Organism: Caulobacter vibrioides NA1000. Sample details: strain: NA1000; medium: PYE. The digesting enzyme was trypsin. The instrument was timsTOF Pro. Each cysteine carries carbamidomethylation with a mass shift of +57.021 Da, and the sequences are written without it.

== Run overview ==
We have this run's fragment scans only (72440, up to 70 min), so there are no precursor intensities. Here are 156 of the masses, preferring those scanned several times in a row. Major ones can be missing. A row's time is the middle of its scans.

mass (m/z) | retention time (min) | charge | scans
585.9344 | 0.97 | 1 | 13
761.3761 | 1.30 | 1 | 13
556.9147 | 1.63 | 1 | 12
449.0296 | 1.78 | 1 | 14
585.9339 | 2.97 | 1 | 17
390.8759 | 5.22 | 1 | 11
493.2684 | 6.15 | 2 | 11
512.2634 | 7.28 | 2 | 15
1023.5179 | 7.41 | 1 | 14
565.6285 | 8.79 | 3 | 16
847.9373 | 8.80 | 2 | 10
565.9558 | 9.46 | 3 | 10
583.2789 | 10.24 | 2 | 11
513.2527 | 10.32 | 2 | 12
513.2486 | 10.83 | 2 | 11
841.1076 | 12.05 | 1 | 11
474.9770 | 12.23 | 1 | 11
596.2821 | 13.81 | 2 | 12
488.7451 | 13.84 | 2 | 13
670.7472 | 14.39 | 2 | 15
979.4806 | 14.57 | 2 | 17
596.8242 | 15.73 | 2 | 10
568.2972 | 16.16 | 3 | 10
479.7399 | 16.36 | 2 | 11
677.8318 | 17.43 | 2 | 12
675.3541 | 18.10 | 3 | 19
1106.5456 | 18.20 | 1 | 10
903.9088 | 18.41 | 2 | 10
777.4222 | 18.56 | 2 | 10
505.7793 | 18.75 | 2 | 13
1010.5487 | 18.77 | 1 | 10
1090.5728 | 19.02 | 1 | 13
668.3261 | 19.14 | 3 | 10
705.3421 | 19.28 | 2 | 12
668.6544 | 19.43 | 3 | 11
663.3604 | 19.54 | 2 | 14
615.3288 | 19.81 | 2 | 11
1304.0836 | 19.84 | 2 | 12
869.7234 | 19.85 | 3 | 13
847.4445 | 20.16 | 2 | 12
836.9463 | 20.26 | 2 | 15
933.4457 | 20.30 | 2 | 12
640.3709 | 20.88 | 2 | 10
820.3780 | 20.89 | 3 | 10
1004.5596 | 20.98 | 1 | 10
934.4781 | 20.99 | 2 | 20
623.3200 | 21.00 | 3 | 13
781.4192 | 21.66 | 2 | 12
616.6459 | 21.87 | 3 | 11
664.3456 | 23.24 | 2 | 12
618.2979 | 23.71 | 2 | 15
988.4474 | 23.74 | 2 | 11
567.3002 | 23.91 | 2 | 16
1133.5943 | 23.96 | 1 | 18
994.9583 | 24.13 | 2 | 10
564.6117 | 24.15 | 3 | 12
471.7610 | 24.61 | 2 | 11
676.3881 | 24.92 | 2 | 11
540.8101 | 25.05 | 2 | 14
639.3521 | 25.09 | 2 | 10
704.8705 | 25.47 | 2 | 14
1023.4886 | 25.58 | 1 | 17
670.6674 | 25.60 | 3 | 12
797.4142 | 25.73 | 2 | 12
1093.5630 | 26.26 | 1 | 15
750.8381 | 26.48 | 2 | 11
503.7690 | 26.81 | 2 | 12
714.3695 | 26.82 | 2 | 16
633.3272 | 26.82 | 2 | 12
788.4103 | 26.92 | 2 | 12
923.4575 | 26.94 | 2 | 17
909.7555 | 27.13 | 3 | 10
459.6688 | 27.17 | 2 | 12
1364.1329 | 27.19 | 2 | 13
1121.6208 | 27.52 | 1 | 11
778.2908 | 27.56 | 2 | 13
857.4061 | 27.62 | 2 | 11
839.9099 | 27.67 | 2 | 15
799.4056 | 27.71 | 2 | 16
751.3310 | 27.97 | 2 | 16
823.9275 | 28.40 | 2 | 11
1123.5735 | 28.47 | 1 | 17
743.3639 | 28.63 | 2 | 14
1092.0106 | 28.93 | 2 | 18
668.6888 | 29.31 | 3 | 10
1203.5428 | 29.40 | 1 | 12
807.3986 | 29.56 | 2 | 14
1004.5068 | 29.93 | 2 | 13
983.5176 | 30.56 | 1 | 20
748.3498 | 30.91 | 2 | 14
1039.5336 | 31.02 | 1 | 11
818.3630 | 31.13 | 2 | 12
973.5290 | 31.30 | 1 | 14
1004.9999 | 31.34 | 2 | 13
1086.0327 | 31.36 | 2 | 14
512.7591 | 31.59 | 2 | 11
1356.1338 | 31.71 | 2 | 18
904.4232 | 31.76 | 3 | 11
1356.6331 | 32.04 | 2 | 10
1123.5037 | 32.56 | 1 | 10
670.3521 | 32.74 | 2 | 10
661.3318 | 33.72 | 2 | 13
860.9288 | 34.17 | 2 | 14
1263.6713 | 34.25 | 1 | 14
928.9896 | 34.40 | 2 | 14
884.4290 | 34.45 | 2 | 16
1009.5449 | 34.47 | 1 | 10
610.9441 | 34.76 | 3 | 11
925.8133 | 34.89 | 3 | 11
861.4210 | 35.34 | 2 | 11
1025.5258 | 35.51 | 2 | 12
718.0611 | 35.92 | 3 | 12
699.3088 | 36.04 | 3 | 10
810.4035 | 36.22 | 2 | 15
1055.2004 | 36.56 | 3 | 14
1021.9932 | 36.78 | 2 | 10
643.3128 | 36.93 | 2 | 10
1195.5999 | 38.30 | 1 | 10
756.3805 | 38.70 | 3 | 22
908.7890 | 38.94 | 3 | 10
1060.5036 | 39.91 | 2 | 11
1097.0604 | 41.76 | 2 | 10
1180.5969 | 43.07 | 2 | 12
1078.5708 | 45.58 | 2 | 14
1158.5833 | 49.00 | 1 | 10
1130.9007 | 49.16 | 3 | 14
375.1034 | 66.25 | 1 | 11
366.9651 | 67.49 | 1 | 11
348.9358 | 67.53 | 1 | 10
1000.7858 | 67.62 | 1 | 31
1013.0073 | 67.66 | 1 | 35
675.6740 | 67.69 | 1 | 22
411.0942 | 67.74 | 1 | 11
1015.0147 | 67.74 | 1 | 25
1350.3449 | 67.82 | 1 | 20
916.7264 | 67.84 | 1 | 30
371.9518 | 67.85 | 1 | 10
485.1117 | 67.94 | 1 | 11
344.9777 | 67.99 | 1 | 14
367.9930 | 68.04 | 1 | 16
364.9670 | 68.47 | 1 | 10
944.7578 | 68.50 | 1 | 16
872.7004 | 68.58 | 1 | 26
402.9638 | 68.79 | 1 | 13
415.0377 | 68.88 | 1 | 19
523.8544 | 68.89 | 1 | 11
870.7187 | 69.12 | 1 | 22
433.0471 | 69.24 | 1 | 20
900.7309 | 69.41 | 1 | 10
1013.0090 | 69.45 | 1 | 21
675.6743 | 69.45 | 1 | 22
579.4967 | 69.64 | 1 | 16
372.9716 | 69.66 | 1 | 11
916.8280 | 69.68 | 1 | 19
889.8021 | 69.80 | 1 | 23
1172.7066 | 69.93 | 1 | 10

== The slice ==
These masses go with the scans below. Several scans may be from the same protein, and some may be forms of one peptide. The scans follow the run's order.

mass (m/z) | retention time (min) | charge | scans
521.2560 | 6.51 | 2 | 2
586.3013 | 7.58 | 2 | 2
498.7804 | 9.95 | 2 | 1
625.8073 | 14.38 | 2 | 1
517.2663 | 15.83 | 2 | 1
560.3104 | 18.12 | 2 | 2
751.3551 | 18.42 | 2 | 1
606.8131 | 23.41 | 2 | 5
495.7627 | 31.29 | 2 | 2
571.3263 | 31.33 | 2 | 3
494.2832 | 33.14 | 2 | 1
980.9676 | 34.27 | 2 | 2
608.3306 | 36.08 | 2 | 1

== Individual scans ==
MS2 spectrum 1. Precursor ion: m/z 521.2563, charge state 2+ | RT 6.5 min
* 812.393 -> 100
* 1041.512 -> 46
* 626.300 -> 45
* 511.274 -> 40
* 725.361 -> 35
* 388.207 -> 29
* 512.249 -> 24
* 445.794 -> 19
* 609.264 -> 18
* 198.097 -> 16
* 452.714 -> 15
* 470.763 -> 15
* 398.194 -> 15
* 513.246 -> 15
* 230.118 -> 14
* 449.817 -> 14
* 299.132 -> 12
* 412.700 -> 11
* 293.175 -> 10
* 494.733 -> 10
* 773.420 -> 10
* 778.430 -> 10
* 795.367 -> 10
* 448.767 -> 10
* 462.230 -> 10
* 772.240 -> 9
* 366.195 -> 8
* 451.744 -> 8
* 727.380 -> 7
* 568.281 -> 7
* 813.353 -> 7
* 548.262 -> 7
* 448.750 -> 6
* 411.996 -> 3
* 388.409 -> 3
Assignments: 230.118 is b2; 299.132 is b3-H2O; 366.195 is y3-NH3; 398.194 is y7-NH3++; 511.274 is y4; 512.249 is parent-H2O++; 609.264 is y5-NH3; 626.300 is y5; 725.361 is y6; 795.367 is y7-NH3; 812.393 is y7; 1041.512 is parent
Proposed sequence: TQSVDQAHR
Certainty: near certain
Source protein: Endonuclease/exonuclease/phosphatase family protein (CCNA_00557, A0A0H3C408)

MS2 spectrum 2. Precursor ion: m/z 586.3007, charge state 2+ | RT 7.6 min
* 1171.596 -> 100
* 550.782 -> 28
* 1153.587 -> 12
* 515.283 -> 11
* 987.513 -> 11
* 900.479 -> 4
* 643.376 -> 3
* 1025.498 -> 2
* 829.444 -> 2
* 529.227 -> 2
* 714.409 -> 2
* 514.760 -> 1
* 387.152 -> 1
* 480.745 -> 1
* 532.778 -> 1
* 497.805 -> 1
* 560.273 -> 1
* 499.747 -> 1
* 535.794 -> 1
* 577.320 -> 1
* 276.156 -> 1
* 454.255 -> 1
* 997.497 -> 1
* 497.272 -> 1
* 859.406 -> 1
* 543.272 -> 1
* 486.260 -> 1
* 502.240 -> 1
Assignments: 276.156 is y2; 387.152 is b4; 486.260 is y10++; 497.272 is y5-H2O; 515.283 is y5; 529.227 is b6; 643.376 is y6; 714.409 is y7; 900.479 is y9; 997.497 is a11; 1025.498 is b11; 1171.596 is parent
Proposed sequence: EAADAAKPAAEK
Certainty: very likely
Source protein: TonB-dependent receptor (CA606_18740, A0A290MQ76)

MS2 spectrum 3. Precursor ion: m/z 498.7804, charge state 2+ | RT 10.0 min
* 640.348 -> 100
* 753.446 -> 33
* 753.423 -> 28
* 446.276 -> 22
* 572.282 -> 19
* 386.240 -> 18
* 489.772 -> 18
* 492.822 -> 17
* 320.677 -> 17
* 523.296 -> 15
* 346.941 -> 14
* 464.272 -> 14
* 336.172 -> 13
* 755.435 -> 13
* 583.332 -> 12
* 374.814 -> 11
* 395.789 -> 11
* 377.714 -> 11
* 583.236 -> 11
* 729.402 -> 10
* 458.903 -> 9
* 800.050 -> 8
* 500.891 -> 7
Assignments: 320.677 is y6++; 446.276 is y4; 489.772 is parent-H2O++; 583.332 is y5; 640.348 is y6; 753.446 is y7
Proposed sequence: DKLGHSLAR
Certainty: near certain
Source protein: Multifunctional fusion protein (ribA, A0A0H3C6U2)

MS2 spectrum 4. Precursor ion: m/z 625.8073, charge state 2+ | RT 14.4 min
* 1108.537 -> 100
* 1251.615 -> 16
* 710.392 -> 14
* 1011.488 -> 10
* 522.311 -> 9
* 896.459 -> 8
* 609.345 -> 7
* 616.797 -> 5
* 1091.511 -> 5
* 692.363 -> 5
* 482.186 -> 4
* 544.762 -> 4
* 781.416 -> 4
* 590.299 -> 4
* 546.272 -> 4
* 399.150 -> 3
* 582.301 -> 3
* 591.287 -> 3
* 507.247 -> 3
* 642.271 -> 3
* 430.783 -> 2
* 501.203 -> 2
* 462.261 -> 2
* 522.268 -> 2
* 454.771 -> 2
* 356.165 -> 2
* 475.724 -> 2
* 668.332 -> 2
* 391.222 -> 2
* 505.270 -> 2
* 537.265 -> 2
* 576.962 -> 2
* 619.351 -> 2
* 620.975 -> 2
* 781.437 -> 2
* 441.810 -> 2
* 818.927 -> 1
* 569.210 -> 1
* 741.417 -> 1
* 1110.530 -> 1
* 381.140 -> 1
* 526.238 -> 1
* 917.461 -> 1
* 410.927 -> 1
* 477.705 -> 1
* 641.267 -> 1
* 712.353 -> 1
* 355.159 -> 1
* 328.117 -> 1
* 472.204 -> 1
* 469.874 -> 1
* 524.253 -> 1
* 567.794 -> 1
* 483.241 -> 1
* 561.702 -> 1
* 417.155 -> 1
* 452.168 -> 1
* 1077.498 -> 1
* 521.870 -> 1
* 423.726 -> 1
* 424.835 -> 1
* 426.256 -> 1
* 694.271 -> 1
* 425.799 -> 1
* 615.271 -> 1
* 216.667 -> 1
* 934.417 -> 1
Assignments: 355.159 is b4; 391.222 is y7++; 399.150 is int APDD; 522.311 is y4; 590.299 is y11++; 609.345 is y5; 616.797 is parent-H2O++; 642.271 is b7; 710.392 is y6; 781.437 is y7; 896.459 is y8; 1011.488 is y9; 1091.511 is y10-NH3; 1108.537 is y10
Proposed sequence: AAPDDATSPLHR
Certainty: near certain
Source protein: Na(+)/H(+) antiporter NhaA (nhaA, Q9AAZ2)

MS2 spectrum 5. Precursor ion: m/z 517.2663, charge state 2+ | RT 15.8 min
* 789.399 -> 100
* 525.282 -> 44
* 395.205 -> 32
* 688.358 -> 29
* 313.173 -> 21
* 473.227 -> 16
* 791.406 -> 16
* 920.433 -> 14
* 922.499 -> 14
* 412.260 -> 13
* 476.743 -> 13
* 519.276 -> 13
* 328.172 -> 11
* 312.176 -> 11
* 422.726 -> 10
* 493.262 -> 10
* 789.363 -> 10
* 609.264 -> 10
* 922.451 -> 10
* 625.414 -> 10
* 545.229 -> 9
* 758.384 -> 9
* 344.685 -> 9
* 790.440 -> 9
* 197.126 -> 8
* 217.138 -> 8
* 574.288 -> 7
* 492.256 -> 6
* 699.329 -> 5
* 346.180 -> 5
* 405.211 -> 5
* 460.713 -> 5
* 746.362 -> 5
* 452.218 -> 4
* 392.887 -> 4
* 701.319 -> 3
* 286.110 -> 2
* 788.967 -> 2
Assignments: 217.138 is a2; 312.176 is y2; 328.172 is b3-H2O; 344.685 is y5++; 346.180 is b3; 395.205 is y6++; 452.218 is y7-NH3++; 525.282 is y4; 688.358 is y5; 789.399 is y6; 920.433 is y7
Proposed sequence: LMTYNVHR
Certainty: near certain
Source protein: Endonuclease/exonuclease/phosphatase family protein (CCNA_00557, A0A0H3C408)

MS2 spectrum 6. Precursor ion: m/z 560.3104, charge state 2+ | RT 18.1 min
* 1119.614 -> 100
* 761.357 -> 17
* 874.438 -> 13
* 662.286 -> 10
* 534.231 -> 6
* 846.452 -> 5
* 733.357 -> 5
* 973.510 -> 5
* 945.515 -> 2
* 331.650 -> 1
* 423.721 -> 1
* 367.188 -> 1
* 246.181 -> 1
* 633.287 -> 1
Assignments: 246.181 is y2; 331.650 is b5++; 534.231 is b4; 662.286 is b5; 733.357 is a6; 761.357 is b6; 846.452 is a7; 874.438 is b7; 945.515 is a8; 973.510 is b8; 1119.614 is parent
Proposed sequence: FRDDQVIVK
Certainty: near certain
Source protein: Peptidase, M16 family (CCNA_02721, A0A0H3CCX1)

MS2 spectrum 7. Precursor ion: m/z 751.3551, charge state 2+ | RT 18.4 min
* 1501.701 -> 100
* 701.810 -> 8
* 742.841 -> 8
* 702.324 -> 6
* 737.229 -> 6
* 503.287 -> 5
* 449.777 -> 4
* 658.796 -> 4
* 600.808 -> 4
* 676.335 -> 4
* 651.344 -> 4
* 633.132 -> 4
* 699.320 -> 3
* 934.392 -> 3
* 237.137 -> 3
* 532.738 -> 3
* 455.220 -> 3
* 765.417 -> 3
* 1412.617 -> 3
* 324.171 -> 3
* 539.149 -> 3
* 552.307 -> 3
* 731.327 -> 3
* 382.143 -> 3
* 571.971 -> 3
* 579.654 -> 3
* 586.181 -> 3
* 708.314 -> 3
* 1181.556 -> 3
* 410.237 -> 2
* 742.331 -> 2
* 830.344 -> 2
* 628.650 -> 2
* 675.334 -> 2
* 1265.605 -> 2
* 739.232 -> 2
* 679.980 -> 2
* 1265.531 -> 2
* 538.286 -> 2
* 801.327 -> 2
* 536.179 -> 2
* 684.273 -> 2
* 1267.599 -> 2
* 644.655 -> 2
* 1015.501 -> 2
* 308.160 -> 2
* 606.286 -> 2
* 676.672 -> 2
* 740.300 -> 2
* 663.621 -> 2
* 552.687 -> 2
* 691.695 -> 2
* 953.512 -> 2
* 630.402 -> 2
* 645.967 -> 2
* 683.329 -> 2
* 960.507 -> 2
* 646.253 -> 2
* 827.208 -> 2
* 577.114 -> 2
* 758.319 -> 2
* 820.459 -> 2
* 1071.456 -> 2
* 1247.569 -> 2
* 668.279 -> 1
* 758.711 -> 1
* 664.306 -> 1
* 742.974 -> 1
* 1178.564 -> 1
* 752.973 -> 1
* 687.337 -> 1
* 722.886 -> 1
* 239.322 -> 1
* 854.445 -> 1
Assignments: 237.137 is b2; 324.171 is b3; 503.287 is y5; 664.306 is b13++; 675.334 is y7; 701.810 is y13++; 708.314 is b6-H2O; 742.841 is parent-NH3++; 1178.564 is y11; 1247.569 is y12-H2O; 1265.605 is y12
Proposed sequence: VHSECLTGDALGSR
Certainty: very likely
Source protein: Multifunctional fusion protein (ribA, A0A0H3C6U2)

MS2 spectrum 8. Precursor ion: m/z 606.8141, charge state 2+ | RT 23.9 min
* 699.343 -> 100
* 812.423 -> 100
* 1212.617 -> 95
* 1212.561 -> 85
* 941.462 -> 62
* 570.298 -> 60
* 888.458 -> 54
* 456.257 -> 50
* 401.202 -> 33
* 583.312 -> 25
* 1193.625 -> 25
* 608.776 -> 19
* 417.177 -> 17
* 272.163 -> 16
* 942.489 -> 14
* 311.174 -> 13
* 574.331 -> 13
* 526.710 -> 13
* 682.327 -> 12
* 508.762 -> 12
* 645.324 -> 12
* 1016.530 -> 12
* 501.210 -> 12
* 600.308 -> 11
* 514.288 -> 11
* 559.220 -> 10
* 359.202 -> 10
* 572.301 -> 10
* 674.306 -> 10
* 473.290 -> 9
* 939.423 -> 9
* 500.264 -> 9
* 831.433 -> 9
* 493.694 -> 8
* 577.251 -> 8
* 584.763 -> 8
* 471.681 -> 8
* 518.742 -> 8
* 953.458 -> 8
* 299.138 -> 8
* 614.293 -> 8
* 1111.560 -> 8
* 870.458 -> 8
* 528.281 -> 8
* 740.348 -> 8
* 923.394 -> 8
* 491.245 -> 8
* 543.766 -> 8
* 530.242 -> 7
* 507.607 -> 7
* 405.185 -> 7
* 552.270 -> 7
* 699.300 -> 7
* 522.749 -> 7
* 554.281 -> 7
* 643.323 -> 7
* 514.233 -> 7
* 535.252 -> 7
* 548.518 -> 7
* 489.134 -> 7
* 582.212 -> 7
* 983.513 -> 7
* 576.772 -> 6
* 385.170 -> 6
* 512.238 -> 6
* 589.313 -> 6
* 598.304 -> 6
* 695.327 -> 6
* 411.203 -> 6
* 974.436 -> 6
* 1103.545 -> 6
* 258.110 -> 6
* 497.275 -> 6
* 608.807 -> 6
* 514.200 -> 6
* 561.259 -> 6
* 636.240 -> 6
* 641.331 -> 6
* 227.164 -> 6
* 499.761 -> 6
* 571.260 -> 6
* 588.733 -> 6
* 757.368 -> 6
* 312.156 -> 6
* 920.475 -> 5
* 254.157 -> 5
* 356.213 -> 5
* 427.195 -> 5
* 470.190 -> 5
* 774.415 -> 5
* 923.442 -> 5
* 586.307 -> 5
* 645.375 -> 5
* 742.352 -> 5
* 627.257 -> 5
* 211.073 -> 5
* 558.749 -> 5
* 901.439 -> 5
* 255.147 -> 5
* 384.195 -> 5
Assignments: 255.147 is y2-NH3; 272.163 is b3; 359.202 is y3; 401.202 is b4; 456.257 is y4; 514.288 is b5; 570.298 is y5; 598.304 is parent-NH3++; 643.323 is b6; 682.327 is y6-NH3; 699.343 is y6; 740.348 is b7-NH3; 757.368 is b7; 812.423 is y7; 923.442 is b9-H2O; 941.462 is b9; 1111.560 is y10; 1212.617 is parent
Proposed sequence: TGLEIENPSPR
Certainty: near certain
Source protein: DUF3429 domain-containing protein (CCNA_02124, A0A0H3C909)

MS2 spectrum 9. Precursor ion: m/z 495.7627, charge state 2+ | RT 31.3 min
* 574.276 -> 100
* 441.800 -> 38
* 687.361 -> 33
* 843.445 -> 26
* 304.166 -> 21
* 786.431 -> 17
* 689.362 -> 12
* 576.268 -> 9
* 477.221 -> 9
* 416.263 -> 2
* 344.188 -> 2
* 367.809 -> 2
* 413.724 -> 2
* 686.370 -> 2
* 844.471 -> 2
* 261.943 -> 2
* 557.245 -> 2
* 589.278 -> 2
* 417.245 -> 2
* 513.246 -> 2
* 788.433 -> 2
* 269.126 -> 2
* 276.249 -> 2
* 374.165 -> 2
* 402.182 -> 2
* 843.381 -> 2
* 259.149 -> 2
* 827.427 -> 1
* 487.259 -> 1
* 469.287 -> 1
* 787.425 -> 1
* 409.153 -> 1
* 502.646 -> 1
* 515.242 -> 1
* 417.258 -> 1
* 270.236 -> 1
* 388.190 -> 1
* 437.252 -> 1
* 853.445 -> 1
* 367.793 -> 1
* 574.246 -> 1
Assignments: 269.126 is int PNG; 304.166 is b3; 344.188 is y6++; 417.245 is b4; 477.221 is y4; 487.259 is parent-NH3++; 557.245 is y5-NH3; 574.276 is y5; 687.361 is y6; 786.431 is y7; 843.445 is y8
Proposed sequence: FGVLPNGMR
Certainty: near certain
Source protein: Peptidase, M16 family (CCNA_02721, A0A0H3CCX1)

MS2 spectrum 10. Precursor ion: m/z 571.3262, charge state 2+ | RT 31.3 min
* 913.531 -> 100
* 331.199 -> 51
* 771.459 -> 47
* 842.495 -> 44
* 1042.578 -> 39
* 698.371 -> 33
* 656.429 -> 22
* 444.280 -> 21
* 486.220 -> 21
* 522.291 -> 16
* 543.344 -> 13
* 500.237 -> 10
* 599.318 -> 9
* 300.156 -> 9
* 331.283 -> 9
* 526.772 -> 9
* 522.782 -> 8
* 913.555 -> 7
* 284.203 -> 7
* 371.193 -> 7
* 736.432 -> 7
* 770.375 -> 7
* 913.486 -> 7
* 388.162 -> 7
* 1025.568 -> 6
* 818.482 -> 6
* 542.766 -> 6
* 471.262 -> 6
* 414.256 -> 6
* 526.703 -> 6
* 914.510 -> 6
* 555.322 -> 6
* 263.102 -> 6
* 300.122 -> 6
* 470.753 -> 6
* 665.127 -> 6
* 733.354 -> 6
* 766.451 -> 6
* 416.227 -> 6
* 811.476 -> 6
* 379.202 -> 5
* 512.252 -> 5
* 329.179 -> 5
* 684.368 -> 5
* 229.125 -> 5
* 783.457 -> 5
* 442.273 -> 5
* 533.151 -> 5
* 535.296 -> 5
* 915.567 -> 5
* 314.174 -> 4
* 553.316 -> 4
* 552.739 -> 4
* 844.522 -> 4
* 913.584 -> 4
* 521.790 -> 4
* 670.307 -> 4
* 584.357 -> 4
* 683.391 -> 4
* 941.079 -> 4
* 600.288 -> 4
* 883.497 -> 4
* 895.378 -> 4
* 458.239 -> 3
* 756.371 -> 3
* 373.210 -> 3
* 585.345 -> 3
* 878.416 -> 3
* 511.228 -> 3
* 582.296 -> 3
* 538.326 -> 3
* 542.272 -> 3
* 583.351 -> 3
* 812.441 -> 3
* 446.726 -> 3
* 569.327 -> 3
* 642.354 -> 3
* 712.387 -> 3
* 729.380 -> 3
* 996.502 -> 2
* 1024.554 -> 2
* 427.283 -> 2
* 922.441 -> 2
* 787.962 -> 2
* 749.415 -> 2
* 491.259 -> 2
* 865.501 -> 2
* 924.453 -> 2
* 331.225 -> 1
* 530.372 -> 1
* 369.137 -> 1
Assignments: 300.156 is b3; 314.174 is y3-NH3; 331.199 is y3; 371.193 is b4; 444.280 is y4; 486.220 is b5; 521.790 is y10++; 543.344 is y5; 656.429 is y6; 698.371 is b7; 771.459 is y7; 842.495 is y8; 913.531 is y9; 1024.554 is y10-H2O; 1042.578 is y10
Proposed sequence: VEAADLVLPSK
Certainty: near certain
Source protein: GT1/WbuB-like N-acetyl-L-fucosamine transferase (CCNA_03998, A0A0H3IZA3)

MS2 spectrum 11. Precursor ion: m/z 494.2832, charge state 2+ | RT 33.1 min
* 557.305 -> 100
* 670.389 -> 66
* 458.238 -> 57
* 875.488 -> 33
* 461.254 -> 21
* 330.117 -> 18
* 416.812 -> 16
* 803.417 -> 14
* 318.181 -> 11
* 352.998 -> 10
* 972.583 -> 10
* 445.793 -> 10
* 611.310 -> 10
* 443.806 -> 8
Assignments: 318.181 is b3; 458.238 is y4; 557.305 is y5; 670.389 is y6
Proposed sequence: IGFIVGEPR
Certainty: very likely
Source protein: SalR-family ligand-binding transcriptional regulator (CCNA_02401, A0A0H3CAD0)

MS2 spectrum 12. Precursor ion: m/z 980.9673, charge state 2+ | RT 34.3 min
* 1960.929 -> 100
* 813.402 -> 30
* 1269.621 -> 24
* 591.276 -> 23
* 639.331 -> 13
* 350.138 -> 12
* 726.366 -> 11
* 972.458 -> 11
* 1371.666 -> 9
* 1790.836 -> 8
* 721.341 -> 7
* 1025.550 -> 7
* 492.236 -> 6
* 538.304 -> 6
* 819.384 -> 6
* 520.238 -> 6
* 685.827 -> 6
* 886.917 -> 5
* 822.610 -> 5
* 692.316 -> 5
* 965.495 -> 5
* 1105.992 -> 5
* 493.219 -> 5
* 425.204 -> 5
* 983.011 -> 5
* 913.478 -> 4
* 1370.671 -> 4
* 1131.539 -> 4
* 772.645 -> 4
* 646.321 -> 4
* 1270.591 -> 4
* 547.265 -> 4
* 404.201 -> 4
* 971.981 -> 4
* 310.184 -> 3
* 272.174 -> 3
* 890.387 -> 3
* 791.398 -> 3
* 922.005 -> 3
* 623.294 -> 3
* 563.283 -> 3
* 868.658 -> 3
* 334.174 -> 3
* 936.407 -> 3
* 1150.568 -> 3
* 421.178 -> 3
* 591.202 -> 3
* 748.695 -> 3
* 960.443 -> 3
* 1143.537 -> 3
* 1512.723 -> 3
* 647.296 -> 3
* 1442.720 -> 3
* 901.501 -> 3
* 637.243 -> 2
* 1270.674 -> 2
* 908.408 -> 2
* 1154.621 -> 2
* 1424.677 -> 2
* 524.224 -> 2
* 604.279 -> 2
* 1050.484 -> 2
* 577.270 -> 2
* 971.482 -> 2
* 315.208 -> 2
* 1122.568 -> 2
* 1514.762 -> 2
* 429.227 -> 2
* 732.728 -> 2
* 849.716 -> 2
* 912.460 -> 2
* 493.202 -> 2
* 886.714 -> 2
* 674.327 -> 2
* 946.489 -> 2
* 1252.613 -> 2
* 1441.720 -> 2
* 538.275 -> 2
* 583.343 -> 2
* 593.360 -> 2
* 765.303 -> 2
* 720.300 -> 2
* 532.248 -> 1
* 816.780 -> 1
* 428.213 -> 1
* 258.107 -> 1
Assignments: none made
Proposed sequence: no peptide assigned

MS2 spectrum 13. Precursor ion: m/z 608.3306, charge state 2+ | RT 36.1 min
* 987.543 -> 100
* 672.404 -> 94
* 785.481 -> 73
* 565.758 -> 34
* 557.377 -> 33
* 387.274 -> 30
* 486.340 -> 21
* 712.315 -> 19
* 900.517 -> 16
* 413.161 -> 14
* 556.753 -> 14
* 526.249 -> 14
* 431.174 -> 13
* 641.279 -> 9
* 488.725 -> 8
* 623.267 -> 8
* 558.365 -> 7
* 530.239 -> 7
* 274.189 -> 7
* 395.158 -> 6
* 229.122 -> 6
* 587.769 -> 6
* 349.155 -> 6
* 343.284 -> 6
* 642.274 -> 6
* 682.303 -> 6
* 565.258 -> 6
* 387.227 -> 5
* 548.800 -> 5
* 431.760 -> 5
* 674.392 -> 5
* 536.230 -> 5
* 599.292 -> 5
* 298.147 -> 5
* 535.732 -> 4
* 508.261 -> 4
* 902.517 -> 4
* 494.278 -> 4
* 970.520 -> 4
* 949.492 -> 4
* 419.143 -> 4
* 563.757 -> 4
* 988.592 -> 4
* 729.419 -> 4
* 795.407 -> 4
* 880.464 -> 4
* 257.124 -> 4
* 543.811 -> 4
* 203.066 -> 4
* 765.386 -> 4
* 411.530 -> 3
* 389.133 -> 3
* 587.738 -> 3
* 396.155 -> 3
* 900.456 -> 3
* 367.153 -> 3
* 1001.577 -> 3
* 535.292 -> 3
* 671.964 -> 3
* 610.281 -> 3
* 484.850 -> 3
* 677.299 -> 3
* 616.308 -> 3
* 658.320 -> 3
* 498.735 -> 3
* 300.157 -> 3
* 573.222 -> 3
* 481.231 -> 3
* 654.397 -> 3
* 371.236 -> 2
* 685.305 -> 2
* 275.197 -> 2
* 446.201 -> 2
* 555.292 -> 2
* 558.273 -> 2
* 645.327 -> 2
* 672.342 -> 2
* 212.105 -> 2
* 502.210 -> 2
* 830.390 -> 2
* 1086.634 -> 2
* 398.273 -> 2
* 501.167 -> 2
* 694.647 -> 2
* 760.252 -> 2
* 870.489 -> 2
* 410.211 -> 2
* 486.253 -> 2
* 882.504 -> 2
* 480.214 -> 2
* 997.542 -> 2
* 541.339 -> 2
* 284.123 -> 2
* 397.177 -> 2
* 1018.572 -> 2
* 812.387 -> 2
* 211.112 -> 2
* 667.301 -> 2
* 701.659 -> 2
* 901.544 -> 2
Assignments: 203.066 is int SD; 211.112 is b2-H2O; 229.122 is b2; 274.189 is y2; 300.157 is int LDA; 387.274 is y3; 413.161 is b4-H2O; 431.174 is b4; 486.340 is y4; 494.278 is y9++; 526.249 is b5-H2O; 535.292 is y10-NH3++; 543.811 is y10++; 557.377 is y5; 641.279 is b6-H2O; 654.397 is y6-H2O; 672.404 is y6; 712.315 is b7-H2O; 785.481 is y7; 882.504 is y8-H2O; 900.517 is y8; 970.520 is y9-NH3; 987.543 is y9; 1086.634 is y10
Proposed sequence: EVSDLDAVLVR
Certainty: near certain
Source protein: Peptidase, M16 family (CCNA_02721, A0A0H3CCX1)

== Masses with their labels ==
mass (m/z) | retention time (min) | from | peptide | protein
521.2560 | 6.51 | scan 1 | TQSVDQAHR | Endonuclease/exonuclease/phosphatase family protein (A0A0H3C408)
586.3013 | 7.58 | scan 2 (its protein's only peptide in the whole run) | EAADAAKPAAEK | TonB-dependent receptor (A0A290MQ76) (rests on one peptide)
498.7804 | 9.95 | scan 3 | DKLGHSLAR | ribA
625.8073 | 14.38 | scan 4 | AAPDDATSPLHR | nhaA
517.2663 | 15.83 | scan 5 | LMTYNVHR | Endonuclease/exonuclease/phosphatase family protein (A0A0H3C408)
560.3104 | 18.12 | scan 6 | FRDDQVIVK | Peptidase, M16 family (A0A0H3CCX1)
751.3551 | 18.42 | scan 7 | VHSECLTGDALGSR | ribA
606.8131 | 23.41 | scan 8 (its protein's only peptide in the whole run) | TGLEIENPSPR | DUF3429 domain-containing protein (A0A0H3C909) (rests on one peptide)
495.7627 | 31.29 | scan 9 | FGVLPNGMR | Peptidase, M16 family (A0A0H3CCX1)
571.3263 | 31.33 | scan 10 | VEAADLVLPSK | GT1/WbuB-like N-acetyl-L-fucosamine transferase (A0A0H3IZA3)
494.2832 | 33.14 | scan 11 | IGFIVGEPR | SalR-family ligand-binding transcriptional regulator (A0A0H3CAD0)
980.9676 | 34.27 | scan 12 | no label | -
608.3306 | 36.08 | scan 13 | EVSDLDAVLVR | Peptidase, M16 family (A0A0H3CCX1)

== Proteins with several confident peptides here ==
- Scans 1 and 5: 2 peptides of Endonuclease/exonuclease/phosphatase family protein (CCNA_00557, A0A0H3C408). These scans cover residues 6-13 and 50-58 of its 259 residues.
- Scans 3 and 7: 2 peptides of Multifunctional fusion protein (ribA, A0A0H3C6U2). These scans cover residues 251-264 and 390-398 of its 400 residues.
- Scans 6, 9 and 13: 3 peptides of Peptidase, M16 family (CCNA_02721, A0A0H3CCX1). These scans cover residues 77-85, 552-562 and 576-584 of its 976 residues.